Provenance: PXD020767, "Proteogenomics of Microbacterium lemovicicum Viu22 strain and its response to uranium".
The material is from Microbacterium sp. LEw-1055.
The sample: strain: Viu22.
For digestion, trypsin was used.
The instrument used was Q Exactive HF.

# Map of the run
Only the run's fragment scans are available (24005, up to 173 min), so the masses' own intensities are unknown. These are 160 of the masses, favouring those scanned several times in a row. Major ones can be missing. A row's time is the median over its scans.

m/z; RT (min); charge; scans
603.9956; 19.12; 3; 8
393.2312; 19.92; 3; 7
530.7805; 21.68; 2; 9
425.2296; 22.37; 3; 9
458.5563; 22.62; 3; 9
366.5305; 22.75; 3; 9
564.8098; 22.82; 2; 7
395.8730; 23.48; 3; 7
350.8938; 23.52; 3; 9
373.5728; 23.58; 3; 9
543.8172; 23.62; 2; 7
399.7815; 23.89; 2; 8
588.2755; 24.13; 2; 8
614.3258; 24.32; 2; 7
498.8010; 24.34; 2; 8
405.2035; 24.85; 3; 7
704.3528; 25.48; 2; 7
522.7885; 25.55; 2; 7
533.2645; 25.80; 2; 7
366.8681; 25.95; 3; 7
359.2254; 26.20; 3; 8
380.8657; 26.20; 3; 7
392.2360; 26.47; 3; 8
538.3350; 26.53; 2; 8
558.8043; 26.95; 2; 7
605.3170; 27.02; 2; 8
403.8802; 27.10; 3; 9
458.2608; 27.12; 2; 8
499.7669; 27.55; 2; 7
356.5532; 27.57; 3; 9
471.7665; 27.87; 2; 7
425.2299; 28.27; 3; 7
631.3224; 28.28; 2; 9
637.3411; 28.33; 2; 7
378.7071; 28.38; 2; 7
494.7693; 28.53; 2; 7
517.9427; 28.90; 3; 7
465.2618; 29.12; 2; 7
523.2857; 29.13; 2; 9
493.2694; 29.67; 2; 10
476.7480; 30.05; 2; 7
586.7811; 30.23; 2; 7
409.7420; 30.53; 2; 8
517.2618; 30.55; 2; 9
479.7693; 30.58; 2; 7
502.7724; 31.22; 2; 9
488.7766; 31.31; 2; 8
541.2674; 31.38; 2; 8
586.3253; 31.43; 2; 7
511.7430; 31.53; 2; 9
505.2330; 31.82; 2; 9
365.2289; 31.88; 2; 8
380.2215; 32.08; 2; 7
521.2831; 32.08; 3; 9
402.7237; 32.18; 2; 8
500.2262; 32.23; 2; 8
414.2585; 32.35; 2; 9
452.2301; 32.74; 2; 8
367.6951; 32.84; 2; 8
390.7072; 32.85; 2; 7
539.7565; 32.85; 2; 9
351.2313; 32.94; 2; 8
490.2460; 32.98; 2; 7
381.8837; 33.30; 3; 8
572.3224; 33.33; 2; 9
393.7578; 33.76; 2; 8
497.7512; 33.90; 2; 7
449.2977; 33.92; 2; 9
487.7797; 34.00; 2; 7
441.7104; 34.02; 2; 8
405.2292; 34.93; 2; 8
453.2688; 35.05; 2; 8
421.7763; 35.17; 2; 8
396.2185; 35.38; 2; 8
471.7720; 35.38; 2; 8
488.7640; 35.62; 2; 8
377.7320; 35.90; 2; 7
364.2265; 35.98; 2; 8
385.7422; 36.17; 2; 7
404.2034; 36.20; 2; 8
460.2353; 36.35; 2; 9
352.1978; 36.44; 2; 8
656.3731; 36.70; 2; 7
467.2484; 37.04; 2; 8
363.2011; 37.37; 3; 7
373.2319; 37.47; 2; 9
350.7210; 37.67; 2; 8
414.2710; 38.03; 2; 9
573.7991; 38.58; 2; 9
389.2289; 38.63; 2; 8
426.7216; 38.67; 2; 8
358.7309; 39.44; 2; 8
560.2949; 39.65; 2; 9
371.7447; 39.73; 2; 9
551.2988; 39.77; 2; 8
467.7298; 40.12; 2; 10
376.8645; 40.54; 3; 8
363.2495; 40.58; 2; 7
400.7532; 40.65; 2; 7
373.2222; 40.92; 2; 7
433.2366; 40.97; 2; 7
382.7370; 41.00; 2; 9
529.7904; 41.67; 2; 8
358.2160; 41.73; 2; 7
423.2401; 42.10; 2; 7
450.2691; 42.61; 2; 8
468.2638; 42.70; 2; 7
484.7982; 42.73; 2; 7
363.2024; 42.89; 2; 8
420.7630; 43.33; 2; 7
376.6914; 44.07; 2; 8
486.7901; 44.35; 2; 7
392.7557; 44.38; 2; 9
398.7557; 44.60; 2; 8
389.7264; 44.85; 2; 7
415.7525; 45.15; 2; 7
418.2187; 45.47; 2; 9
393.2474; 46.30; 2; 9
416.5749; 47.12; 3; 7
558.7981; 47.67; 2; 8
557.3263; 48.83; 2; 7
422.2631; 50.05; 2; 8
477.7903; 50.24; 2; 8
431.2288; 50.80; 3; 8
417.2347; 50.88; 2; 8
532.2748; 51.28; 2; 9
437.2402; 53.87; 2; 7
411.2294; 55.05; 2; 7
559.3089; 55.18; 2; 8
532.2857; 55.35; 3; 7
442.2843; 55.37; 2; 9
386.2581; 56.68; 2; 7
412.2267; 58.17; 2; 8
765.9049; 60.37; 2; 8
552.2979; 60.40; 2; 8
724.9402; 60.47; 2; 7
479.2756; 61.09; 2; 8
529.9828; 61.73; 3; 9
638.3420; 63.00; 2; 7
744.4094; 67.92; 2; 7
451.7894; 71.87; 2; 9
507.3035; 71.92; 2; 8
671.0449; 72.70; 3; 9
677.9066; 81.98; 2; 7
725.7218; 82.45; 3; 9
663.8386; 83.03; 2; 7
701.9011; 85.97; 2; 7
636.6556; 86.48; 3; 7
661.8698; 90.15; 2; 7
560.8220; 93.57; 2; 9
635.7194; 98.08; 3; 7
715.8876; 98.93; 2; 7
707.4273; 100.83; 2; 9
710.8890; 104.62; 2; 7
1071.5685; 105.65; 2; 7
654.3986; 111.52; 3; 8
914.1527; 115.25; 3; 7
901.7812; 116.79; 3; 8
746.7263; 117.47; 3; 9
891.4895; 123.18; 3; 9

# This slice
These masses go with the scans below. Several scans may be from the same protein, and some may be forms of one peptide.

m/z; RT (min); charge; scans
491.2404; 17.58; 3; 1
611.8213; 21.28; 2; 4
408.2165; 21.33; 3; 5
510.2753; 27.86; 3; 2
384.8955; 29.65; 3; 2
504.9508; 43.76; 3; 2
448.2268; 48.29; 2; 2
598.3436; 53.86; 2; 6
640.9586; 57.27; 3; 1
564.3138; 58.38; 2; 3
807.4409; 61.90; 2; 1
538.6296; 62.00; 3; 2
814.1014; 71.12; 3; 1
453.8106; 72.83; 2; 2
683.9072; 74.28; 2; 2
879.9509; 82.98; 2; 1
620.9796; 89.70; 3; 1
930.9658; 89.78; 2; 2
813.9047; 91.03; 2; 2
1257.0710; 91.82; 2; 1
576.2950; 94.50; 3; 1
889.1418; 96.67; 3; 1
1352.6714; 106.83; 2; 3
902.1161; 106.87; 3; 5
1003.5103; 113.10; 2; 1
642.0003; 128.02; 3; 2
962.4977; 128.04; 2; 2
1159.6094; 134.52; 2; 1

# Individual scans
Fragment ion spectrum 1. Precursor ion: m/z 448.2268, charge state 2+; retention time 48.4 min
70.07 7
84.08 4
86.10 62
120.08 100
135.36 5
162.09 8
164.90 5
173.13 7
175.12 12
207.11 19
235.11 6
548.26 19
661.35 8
Proposed peptide: FSLGMGQR (confidence 0.90)
Source protein: Multidrug ABC transporter ATP-binding protein (MTE01_24370, A0A4Y3QMZ7, Microbacterium testaceum)
Peak annotations: 175.12 (y1), 548.26 (y5), 661.35 (y6), 235.11 (b2), 207.11 (a2), 86.10 (L/I immonium), 120.08 (F immonium)

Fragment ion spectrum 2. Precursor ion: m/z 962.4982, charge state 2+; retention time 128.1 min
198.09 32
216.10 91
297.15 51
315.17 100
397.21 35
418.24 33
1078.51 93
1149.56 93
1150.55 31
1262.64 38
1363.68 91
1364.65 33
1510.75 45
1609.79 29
Proposed peptide: QSVVFTLADMATELTAAR (confidence 0.90)
Peak annotations: 418.24 (y4), 1078.51 (y10), 1149.56 (y11), 1262.64 (y12), 1363.68 (y13), 1510.75 (y14), 1609.79 (y15), 216.10 (b2), 315.17 (b3), 198.09 (b2-H2O), 297.15 (b3-H2O), 397.21 (b4-NH3)

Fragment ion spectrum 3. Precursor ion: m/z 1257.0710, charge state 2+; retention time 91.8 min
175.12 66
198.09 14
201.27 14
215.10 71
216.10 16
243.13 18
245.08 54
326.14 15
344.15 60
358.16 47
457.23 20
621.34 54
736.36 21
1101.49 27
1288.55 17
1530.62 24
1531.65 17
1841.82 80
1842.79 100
Proposed peptide: VDELSQPTLNEGESYDDFLADR (confidence 0.90)
Peak annotations: 175.12 (y1), 621.34 (y5), 736.36 (y6), 1101.49 (y9), 1530.62 (y13), 1841.82 (y16), 215.10 (b2), 344.15 (b3), 457.23 (b4), 326.14 (b3-H2O), 198.09 (int SQ-H2O), 216.10 (int SQ), 243.13 (int EL), 245.08 (int DE), 358.16 (int DEL)

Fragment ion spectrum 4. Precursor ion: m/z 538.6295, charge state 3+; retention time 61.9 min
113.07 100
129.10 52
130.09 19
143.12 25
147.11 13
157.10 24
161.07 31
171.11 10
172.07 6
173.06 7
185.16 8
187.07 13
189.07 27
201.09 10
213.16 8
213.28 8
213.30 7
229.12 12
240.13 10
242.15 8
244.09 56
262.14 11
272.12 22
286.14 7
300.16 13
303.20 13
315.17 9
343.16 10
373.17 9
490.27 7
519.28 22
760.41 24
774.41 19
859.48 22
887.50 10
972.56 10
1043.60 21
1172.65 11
Proposed peptide: VGDAVEALVLQKEDK (confidence 0.99)
Peak annotations: 147.11 (y1), 262.14 (y2), 519.28 (y4), 760.41 (y6), 859.48 (y7), 972.56 (y8), 1043.60 (y9), 1172.65 (y10), 157.10 (b2), 272.12 (b3), 343.16 (b4), 130.09 (y1-NH3), 373.17 (y3-H2O), 315.17 (y5-H2O^2), 129.10 (a2), 143.12 (int AV-CO), 171.11 (int AV), 173.06 (int GD), 185.16 (int LV-CO), 187.07 (int DA), 201.09 (int EA), 213.16 (int LV), 229.12 (int VE), 242.15 (int LQ), 244.09 (int GDA), 286.14 (int DAV), 300.16 (int AVE)

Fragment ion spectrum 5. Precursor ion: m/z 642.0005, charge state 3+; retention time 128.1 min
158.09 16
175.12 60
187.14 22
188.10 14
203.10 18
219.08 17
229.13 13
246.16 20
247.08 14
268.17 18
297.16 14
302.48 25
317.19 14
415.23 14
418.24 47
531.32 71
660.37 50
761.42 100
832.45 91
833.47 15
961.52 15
Proposed peptide: QSVVFTLADMATELTAAR (confidence 0.99)
Peak annotations: 175.12 (y1), 246.16 (y2), 317.19 (y3), 418.24 (y4), 531.32 (y5), 660.37 (y6), 761.42 (y7), 832.45 (y8), 158.09 (y1-NH3), 229.13 (y2-NH3), 297.16 (b3-H2O), 188.10 (a2), 219.08 (int DM-CO), 247.08 (int DM)

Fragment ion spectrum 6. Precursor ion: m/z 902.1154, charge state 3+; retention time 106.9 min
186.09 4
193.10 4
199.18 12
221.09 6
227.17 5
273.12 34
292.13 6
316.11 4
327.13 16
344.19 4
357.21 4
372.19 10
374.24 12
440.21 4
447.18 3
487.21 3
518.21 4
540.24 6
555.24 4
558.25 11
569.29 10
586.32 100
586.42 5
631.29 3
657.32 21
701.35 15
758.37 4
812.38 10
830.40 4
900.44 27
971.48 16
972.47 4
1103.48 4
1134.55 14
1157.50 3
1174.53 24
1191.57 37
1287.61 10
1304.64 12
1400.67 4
Proposed peptide: SGQVDAVTTDEAILIGYAAQDPDNLK (confidence 0.99)
Peak annotations: 374.24 (y3), 586.32 (y5), 701.35 (y6), 900.44 (y8), 971.48 (y9), 1134.55 (y10), 1191.57 (y11), 1304.64 (y12), 273.12 (b3), 372.19 (b4), 487.21 (b5), 558.25 (b6), 657.32 (b7), 758.37 (b8), 1103.48 (b11), 1174.53 (b12), 1287.61 (b13), 357.21 (y3-NH3), 569.29 (y5-NH3), 812.38 (y7-NH3), 540.24 (b6-H2O), 1157.50 (b12-NH3), 344.19 (a4), 186.09 (int GQ), 193.10 (int GY-CO), 199.18 (int IL-CO), 221.09 (int GY), 227.17 (int IL), 292.13 (int GYA), 316.11 (int DEA), 327.13 (int PDN), 440.21 (int PDNL), 447.18 (int TTDE)

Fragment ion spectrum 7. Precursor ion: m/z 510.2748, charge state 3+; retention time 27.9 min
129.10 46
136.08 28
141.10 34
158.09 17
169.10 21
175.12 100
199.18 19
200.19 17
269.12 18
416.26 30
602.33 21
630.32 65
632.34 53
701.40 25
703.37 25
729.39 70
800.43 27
Proposed peptide: TGDRTVVPASEAVAR (confidence 0.90)
Peak annotations: 175.12 (y1), 416.26 (y4), 632.34 (y6), 703.37 (y7), 800.43 (y8), 630.32 (b6), 729.39 (b7), 158.09 (y1-NH3), 602.33 (a6), 141.10 (int PA-CO), 169.10 (int PA)

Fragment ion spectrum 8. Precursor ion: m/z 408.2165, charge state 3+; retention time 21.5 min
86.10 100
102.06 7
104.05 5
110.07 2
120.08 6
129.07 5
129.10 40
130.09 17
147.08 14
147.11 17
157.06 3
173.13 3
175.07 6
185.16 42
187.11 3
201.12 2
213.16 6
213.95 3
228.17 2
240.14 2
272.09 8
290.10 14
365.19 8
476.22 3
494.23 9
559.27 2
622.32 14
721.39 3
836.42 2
Proposed peptide: VISSDVKESMK (confidence 0.99)
Peak annotations: 147.11 (y1), 365.19 (y3), 494.23 (y4), 622.32 (y5), 721.39 (y6), 836.42 (y7), 213.16 (b2), 129.10 (y1-H2O), 130.09 (y1-NH3), 476.22 (y4-H2O), 185.16 (a2), 147.08 (int SS-CO), 157.06 (int SS-H2O), 173.13 (int IS-CO), 175.07 (int SS), 201.12 (int IS), 228.17 (int VK), 272.09 (int SSD-H2O), 290.10 (int SSD), 86.10 (L/I immonium), 102.06 (E immonium), 104.05 (M immonium)

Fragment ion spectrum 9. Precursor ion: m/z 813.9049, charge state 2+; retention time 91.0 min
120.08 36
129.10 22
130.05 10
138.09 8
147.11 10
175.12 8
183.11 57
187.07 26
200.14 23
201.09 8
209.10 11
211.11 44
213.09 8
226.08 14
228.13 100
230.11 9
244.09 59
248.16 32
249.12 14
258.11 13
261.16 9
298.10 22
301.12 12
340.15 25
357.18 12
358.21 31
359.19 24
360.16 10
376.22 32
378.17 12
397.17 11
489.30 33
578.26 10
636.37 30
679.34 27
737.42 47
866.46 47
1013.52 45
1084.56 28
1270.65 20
Proposed peptide: LNEGEAFETFLQTK (confidence 0.99)
Peak annotations: 147.11 (y1), 248.16 (y2), 376.22 (y3), 489.30 (y4), 636.37 (y5), 737.42 (y6), 866.46 (y7), 1013.52 (y8), 1084.56 (y9), 1270.65 (y11), 228.13 (b2), 357.18 (b3), 129.10 (y1-H2O), 358.21 (y3-H2O), 359.19 (y3-NH3), 211.11 (b2-NH3), 340.15 (b3-NH3), 397.17 (b4-NH3), 200.14 (a2), 187.07 (int EG), 201.09 (int EA), 226.08 (int NE-H2O), 230.11 (int QT), 244.09 (int NE), 249.12 (int TF), 258.11 (int GEA), 261.16 (int FL), 301.12 (int NEG), 360.16 (int FET-H2O), 378.17 (int FET), 120.08 (F immonium)

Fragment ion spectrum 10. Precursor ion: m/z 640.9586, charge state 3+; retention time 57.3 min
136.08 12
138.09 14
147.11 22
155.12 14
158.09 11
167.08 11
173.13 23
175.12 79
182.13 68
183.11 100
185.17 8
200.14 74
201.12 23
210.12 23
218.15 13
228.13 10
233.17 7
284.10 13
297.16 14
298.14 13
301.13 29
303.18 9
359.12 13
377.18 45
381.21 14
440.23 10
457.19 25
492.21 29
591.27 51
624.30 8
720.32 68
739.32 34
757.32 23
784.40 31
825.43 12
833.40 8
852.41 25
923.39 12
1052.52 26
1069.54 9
Proposed peptide: YHPTEEPSFIEVDSDR (confidence 0.99)
Source protein: Small ribosomal subunit protein bS16 (rpsP, A0A147F7A3, Microbacterium testaceum)
Peak annotations: 175.12 (y1), 377.18 (y3), 492.21 (y4), 591.27 (y5), 720.32 (y6), 833.40 (y7), 301.13 (b2), 757.32 (b6), 158.09 (y1-NH3), 923.39 (b8-H2O), 457.19 (int PTEE), 136.08 (Y immonium)

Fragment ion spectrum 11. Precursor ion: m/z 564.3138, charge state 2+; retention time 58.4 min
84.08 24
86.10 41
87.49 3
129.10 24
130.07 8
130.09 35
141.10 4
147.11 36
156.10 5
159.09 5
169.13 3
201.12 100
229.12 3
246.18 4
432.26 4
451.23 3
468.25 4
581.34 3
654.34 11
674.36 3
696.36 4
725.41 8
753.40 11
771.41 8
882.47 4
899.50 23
Proposed peptide: DIPVRDWVK (confidence 0.99)
Peak annotations: 147.11 (y1), 246.18 (y2), 432.26 (y3), 899.50 (y7), 229.12 (b2), 581.34 (b5), 696.36 (b6), 129.10 (y1-H2O), 130.09 (y1-NH3), 882.47 (y7-NH3), 201.12 (a2), 468.25 (int PVRD), 654.34 (int PVRDW), 753.40 (int PVRDWV), 84.08 (K-NH3 immonium), 86.10 (L/I immonium), 159.09 (W immonium)

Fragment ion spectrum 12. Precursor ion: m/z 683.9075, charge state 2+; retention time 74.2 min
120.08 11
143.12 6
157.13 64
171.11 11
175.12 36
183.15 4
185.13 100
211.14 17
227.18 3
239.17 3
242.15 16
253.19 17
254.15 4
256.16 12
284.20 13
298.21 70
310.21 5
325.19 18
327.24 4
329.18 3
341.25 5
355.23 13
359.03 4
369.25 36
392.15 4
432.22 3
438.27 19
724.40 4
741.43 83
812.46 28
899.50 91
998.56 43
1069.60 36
Proposed peptide: ALIAVSAPLVQER (confidence 0.99)
Peak annotations: 175.12 (y1), 432.22 (y3), 741.43 (y6), 812.46 (y7), 899.50 (y8), 998.56 (y9), 1069.60 (y10), 185.13 (b2), 298.21 (b3), 369.25 (b4), 724.40 (y6-NH3), 157.13 (a2), 341.25 (a4), 143.12 (int AV-CO), 171.11 (int AV), 183.15 (int PL-CO), 211.14 (int PL), 227.18 (int LI), 284.20 (int IAV), 310.21 (int PLV), 329.18 (int AVSA), 438.27 (int PLVQ)

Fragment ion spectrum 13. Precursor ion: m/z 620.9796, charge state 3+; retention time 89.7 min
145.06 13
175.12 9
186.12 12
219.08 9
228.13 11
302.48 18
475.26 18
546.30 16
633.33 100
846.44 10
Proposed peptide: SGANVDMIVQNVSAAATGR (confidence 0.90)
Source protein: Aspartokinase (RSA3_12720, A0A147F5G4, Microbacterium testaceum)
Peak annotations: 175.12 (y1), 475.26 (y5), 546.30 (y6), 633.33 (y7), 846.44 (y9), 145.06 (b2), 228.13 (int VQ)

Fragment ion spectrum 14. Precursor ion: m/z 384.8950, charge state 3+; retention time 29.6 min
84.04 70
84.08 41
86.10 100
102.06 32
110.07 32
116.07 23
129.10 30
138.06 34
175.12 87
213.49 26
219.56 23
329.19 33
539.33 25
Proposed peptide: TTHVGRVRAR (confidence 0.45); else something unlisted (confidence 0.55)
Peak annotations: 175.12 (y1), 110.07 (H immonium)

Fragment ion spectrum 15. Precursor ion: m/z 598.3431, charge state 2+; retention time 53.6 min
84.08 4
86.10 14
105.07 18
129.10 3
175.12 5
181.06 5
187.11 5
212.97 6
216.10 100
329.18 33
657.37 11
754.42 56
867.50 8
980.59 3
Proposed peptide: SQILPPGSLAGR (confidence 0.90)
Peak annotations: 175.12 (y1), 657.37 (y7), 754.42 (y8), 867.50 (y9), 980.59 (y10), 216.10 (b2), 329.18 (b3), 86.10 (L/I immonium)

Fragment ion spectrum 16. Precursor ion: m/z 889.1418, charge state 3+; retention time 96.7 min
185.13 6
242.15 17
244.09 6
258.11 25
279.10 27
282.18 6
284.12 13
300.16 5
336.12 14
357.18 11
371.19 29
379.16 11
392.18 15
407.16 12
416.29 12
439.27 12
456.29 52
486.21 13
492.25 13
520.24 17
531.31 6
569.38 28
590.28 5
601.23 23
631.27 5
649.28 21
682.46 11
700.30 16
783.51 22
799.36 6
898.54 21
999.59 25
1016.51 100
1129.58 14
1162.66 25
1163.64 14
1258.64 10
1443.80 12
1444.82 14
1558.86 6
Proposed peptide: IADGYITTSGKDPALYTDTLLPALR (confidence 0.99)
Peak annotations: 456.29 (y4), 569.38 (y5), 682.46 (y6), 783.51 (y7), 898.54 (y8), 999.59 (y9), 1162.66 (y10), 1558.86 (y14), 185.13 (b2), 300.16 (b3), 357.18 (b4), 520.24 (b5), 439.27 (y4-NH3), 492.25 (a5), 244.09 (int ADG), 282.18 (int PAL), 284.12 (int DPA), 336.12 (int DGY), 407.16 (int ADGY)
Looks chimeric with: YDIQEIPADMADVVAK/2 at m/z 889.44, with 279.10 (b2), 392.18 (b3), 416.29 (y4), 531.31 (y5), 649.28 (b5), 1016.51 (y10), 1258.64 (y12)

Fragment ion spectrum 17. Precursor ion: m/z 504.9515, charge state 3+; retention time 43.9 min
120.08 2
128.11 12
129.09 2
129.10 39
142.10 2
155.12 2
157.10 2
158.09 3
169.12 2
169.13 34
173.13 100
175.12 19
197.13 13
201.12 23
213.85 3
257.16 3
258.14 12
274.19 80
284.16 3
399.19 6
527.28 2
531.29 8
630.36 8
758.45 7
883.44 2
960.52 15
Proposed peptide: TVGVPVSDKVAADVR (confidence 0.99)
Peak annotations: 175.12 (y1), 274.19 (y2), 531.29 (y5), 630.36 (y6), 758.45 (y7), 960.52 (y9), 201.12 (b2), 258.14 (b3), 158.09 (y1-NH3), 257.16 (y2-NH3), 173.13 (a2), 129.10 (int VG-CO), 157.10 (int VG), 169.13 (int VP-CO), 197.13 (int VP), 284.16 (int PVS), 399.19 (int PVSD), 527.28 (int PVSDK)

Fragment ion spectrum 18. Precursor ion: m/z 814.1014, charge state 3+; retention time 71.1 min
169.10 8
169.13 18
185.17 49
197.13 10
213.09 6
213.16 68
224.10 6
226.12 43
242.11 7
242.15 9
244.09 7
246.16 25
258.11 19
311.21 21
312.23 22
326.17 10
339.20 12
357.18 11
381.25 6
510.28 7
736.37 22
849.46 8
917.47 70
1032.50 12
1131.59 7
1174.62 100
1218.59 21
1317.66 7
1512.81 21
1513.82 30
Proposed peptide: VLQDAAASTAPAGLPVELPEHTPR (confidence 0.90)
Peak annotations: 510.28 (y4), 736.37 (y6), 849.46 (y7), 1174.62 (y10), 1512.81 (y14), 213.16 (b2), 185.17 (a2), 169.10 (int AP), 169.13 (int PV-CO), 197.13 (int PV), 226.12 (int PAG), 242.15 (int LQ), 244.09 (int QD), 258.11 (int DAA), 326.17 (int PVE), 339.20 (int PAGL), 357.18 (int LQD), 1513.82 (y14+i)

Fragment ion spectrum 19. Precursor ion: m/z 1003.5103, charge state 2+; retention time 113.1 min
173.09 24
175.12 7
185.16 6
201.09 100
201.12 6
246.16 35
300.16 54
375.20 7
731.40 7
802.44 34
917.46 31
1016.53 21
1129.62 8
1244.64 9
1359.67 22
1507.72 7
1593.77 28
Proposed peptide: AEVISFDDLVDAGSIVEAR (confidence 0.99)
Peak annotations: 175.12 (y1), 246.16 (y2), 375.20 (y3), 731.40 (y7), 802.44 (y8), 917.46 (y9), 1016.53 (y10), 1129.62 (y11), 1244.64 (y12), 1359.67 (y13), 1593.77 (y15), 201.09 (b2), 300.16 (b3), 173.09 (a2), 201.12 (int IS)

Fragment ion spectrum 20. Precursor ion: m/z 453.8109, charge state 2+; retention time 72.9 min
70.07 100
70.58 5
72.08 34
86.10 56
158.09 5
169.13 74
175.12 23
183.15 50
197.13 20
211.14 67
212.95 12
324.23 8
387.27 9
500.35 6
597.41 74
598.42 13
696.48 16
Proposed peptide: LPVPLIVR (confidence 0.99)
Peak annotations: 175.12 (y1), 387.27 (y3), 500.35 (y4), 597.41 (y5), 696.48 (y6), 211.14 (b2), 158.09 (y1-NH3), 183.15 (a2), 169.13 (int PV-CO), 197.13 (int PV), 324.23 (int PLI), 70.07 (P immonium), 72.08 (V immonium), 86.10 (L/I immonium)

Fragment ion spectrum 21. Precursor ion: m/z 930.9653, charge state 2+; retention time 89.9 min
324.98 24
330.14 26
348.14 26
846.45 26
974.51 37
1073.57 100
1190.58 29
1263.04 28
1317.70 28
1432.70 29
Proposed peptide: SGANVDMIVQNVSAAATGR (confidence 0.90)
Source protein: Aspartokinase (RSA3_12720, A0A147F5G4, Microbacterium testaceum)
Peak annotations: 846.45 (y9), 974.51 (y10), 1073.57 (y11), 1317.70 (y13), 1432.70 (y14), 330.14 (b4)

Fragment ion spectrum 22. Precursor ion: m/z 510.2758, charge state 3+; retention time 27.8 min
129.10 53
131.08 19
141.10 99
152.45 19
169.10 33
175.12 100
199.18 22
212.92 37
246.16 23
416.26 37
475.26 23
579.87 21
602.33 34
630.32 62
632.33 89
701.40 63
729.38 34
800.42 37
The same precursor as scan 7 and at about the same time. The peaks in common include that scan's b6, b7, y1, y4, y6 and y8.
Proposed peptide: TGDRTVVPASEAVAR (confidence 0.90)
Peak annotations: 175.12 (y1), 246.16 (y2), 416.26 (y4), 632.33 (y6), 800.42 (y8), 630.32 (b6), 729.38 (b7), 131.08 (a2), 602.33 (a6), 701.40 (a7), 141.10 (int PA-CO), 169.10 (int PA)

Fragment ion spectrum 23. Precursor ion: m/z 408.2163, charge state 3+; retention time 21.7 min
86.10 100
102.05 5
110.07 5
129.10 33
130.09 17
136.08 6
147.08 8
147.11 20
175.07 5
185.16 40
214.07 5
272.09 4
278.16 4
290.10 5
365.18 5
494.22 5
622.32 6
The same precursor as scan 8 and at about the same time. Shared peaks include that scan's y1, y3, y4 and y5.
Proposed peptide: VISSDVKESMK (confidence 0.99)
Peak annotations: 147.11 (y1), 365.18 (y3), 494.22 (y4), 622.32 (y5), 129.10 (y1-H2O), 130.09 (y1-NH3), 185.16 (a2), 147.08 (int SS-CO), 175.07 (int SS), 272.09 (int SSD-H2O), 290.10 (int SSD), 86.10 (L/I immonium), 102.05 (E immonium)

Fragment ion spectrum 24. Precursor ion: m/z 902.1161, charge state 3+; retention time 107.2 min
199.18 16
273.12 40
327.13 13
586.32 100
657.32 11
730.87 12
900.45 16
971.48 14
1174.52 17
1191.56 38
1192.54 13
Same precursor as scan 6 and at about the same time. The peaks in common include that scan's b3, b7, b12, y5, y8, y9 and y11.
Proposed peptide: SGQVDAVTTDEAILIGYAAQDPDNLK (confidence 0.90)
Peak annotations: 586.32 (y5), 900.45 (y8), 971.48 (y9), 1191.56 (y11), 273.12 (b3), 657.32 (b7), 1174.52 (b12), 327.13 (int PDN)

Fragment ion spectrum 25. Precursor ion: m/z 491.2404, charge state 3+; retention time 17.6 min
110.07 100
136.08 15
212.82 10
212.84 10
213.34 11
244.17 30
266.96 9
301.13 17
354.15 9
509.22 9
Proposed peptide: HYAHIGTGNYNPK (confidence 0.90)
Peak annotations: 244.17 (y2), 301.13 (b2), 509.22 (b4), 354.15 (b3-H2O), 110.07 (H immonium), 136.08 (Y immonium)

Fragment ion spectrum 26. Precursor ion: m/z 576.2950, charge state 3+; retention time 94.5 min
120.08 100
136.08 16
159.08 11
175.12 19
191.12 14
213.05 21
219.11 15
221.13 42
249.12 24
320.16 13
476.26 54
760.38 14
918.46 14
Proposed peptide: TGITFAFASAFHPGFR (confidence 0.90)
Source protein: Anthranilate phosphoribosyltransferase (trpD1, A0A4Y3QI21, Microbacterium testaceum)
Peak annotations: 175.12 (y1), 476.26 (y4), 760.38 (y6), 918.46 (y8), 159.08 (b2), 191.12 (int FA-CO), 219.11 (int FA), 221.13 (int TF-CO), 249.12 (int TF), 320.16 (int TFA), 120.08 (F immonium)

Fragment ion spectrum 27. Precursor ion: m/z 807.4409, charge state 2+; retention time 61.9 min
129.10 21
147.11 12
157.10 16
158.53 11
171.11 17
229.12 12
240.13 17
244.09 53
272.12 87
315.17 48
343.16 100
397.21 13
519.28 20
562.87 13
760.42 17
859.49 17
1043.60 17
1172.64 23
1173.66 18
Same neutral mass as scan 4, at another charge and at about the same time. The peaks in common include that scan's b3, b4, y1, y4, y6, y7, y9 and y10.
Proposed peptide: VGDAVEALVLQKEDK (confidence 0.99)
Peak annotations: 147.11 (y1), 519.28 (y4), 760.42 (y6), 859.49 (y7), 1043.60 (y9), 1172.64 (y10), 157.10 (b2), 272.12 (b3), 343.16 (b4), 129.10 (a2), 315.17 (a4), 171.11 (int AV), 229.12 (int VE), 244.09 (int GDA)

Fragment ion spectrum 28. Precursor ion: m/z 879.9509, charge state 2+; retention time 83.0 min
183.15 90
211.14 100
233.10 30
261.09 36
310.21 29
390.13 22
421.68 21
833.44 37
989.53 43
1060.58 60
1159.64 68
Proposed peptide: MEEPIVAGVATDLSQAK (confidence 0.90)
Source protein: Aspartokinase (RSA3_12720, A0A147F5G4, Microbacterium testaceum)
Peak annotations: 833.44 (y8), 989.53 (y10), 1060.58 (y11), 1159.64 (y12), 261.09 (b2), 390.13 (b3), 233.10 (a2), 183.15 (int PI-CO), 211.14 (int PI), 310.21 (int PIV)

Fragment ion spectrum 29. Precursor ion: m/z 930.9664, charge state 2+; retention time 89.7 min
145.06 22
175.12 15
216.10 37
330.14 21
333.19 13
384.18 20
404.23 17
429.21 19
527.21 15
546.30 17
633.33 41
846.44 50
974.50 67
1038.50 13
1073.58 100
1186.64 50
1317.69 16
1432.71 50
The same neutral mass as scan 13, at another charge and at about the same time. The peaks in common include that scan's b2, y1, y6, y7 and y9.
Proposed peptide: SGANVDMIVQNVSAAATGR (confidence 0.99)
Source protein: Aspartokinase (RSA3_12720, A0A147F5G4, Microbacterium testaceum)
Peak annotations: 175.12 (y1), 333.19 (y3), 404.23 (y4), 546.30 (y6), 633.33 (y7), 846.44 (y9), 974.50 (y10), 1073.58 (y11), 1186.64 (y12), 1317.69 (y13), 1432.71 (y14), 145.06 (b2), 216.10 (b3), 330.14 (b4), 429.21 (b5), 527.21 (b6-NH3)

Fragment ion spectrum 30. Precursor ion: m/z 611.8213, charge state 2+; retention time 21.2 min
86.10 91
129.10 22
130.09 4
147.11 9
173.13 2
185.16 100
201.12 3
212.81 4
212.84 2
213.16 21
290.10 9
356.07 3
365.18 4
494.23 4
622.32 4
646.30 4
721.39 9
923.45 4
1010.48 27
Same neutral mass as scan 8, in a different charge state and at about the same time. Shared peaks include scan 8's b2, y1, y3, y4, y5 and y6.
Proposed peptide: VISSDVKESMK (confidence 0.99)
Peak annotations: 147.11 (y1), 365.18 (y3), 494.23 (y4), 622.32 (y5), 721.39 (y6), 923.45 (y8), 1010.48 (y9), 213.16 (b2), 129.10 (y1-H2O), 130.09 (y1-NH3), 185.16 (a2), 173.13 (int IS-CO), 201.12 (int IS), 290.10 (int SSD), 86.10 (L/I immonium)

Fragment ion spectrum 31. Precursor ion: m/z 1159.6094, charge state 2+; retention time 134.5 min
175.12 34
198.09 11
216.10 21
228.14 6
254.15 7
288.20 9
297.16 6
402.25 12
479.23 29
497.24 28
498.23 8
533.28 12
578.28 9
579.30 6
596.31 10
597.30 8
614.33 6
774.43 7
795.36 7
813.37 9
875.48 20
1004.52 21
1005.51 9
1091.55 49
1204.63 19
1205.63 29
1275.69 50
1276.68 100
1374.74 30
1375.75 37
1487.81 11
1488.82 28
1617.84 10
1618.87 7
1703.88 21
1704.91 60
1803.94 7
Proposed peptide: not identified
Part of the spectrum fits: EGINTVSELVALSETQLMNIR/2 at m/z 1159.11, with 175.12 (y1), 288.20 (y2), 402.25 (y3), 774.43 (y6), 875.48 (y7), 1004.52 (y8), 1091.55 (y9), 1204.63 (y10), 1374.74 (y12)

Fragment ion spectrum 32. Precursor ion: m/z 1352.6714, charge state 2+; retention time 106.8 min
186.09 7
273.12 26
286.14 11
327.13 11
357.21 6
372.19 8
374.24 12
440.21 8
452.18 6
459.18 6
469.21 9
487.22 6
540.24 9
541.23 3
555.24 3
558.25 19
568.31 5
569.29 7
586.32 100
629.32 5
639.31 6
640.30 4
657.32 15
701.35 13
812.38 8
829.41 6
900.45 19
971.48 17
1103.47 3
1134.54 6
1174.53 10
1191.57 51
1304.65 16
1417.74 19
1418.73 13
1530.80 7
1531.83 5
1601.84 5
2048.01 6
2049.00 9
Same neutral mass as scan 24, at another charge and at about the same time. Shared peaks include scan 24's b3, b7, b12, y5, y8, y9 and y11.
Proposed peptide: SGQVDAVTTDEAILIGYAAQDPDNLK (confidence 0.99)
Peak annotations: 374.24 (y3), 586.32 (y5), 701.35 (y6), 829.41 (y7), 900.45 (y8), 971.48 (y9), 1134.54 (y10), 1191.57 (y11), 1304.65 (y12), 1417.74 (y13), 1530.80 (y14), 1601.84 (y15), 2048.01 (y19), 273.12 (b3), 372.19 (b4), 487.22 (b5), 558.25 (b6), 657.32 (b7), 1174.53 (b12), 357.21 (y3-NH3), 568.31 (y5-H2O), 569.29 (y5-NH3), 812.38 (y7-NH3), 469.21 (b5-H2O), 540.24 (b6-H2O), 639.31 (b7-H2O), 640.30 (b7-NH3), 629.32 (a7), 186.09 (int GQ), 286.14 (int VDA), 327.13 (int PDN), 440.21 (int PDNL), 2049.00 (y19+i)

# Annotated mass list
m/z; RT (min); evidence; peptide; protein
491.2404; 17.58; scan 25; HYAHIGTGNYNPK; -
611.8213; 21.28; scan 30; VISSDVKESMK; -
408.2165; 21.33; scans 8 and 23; VISSDVKESMK; -
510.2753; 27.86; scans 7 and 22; TGDRTVVPASEAVAR; -
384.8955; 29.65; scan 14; TTHVGRVRAR (only a guess); -
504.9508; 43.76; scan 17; TVGVPVSDKVAADVR; -
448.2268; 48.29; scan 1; FSLGMGQR; Multidrug ABC transporter ATP-binding protein (A0A4Y3QMZ7)
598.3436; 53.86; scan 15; SQILPPGSLAGR; -
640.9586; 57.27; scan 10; YHPTEEPSFIEVDSDR; rpsP
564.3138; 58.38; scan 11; DIPVRDWVK; -
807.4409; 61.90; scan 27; VGDAVEALVLQKEDK; -
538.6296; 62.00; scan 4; VGDAVEALVLQKEDK; -
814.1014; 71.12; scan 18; VLQDAAASTAPAGLPVELPEHTPR; -
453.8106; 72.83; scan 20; LPVPLIVR; -
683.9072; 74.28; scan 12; ALIAVSAPLVQER; -
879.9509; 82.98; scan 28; MEEPIVAGVATDLSQAK; Aspartokinase (A0A147F5G4)
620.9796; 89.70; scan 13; SGANVDMIVQNVSAAATGR; Aspartokinase (A0A147F5G4)
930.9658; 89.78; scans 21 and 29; SGANVDMIVQNVSAAATGR; Aspartokinase (A0A147F5G4)
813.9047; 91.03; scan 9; LNEGEAFETFLQTK; -
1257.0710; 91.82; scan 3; VDELSQPTLNEGESYDDFLADR; -
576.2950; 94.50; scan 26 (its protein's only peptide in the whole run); TGITFAFASAFHPGFR; trpD1 (rests on one peptide)
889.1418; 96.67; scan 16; IADGYITTSGKDPALYTDTLLPALR; -
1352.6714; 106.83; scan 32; SGQVDAVTTDEAILIGYAAQDPDNLK; -
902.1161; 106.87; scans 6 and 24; SGQVDAVTTDEAILIGYAAQDPDNLK; -
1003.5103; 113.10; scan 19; AEVISFDDLVDAGSIVEAR; -
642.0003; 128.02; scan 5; QSVVFTLADMATELTAAR; -
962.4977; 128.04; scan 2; QSVVFTLADMATELTAAR; -
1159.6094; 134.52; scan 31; unknown; -

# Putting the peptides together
- Scans 13, 21, 28 and 29: 2 peptides of Aspartokinase (RSA3_12720, A0A147F5G4, Microbacterium testaceum). These scans cover residues 257-273 and 296-314 of its 428 residues.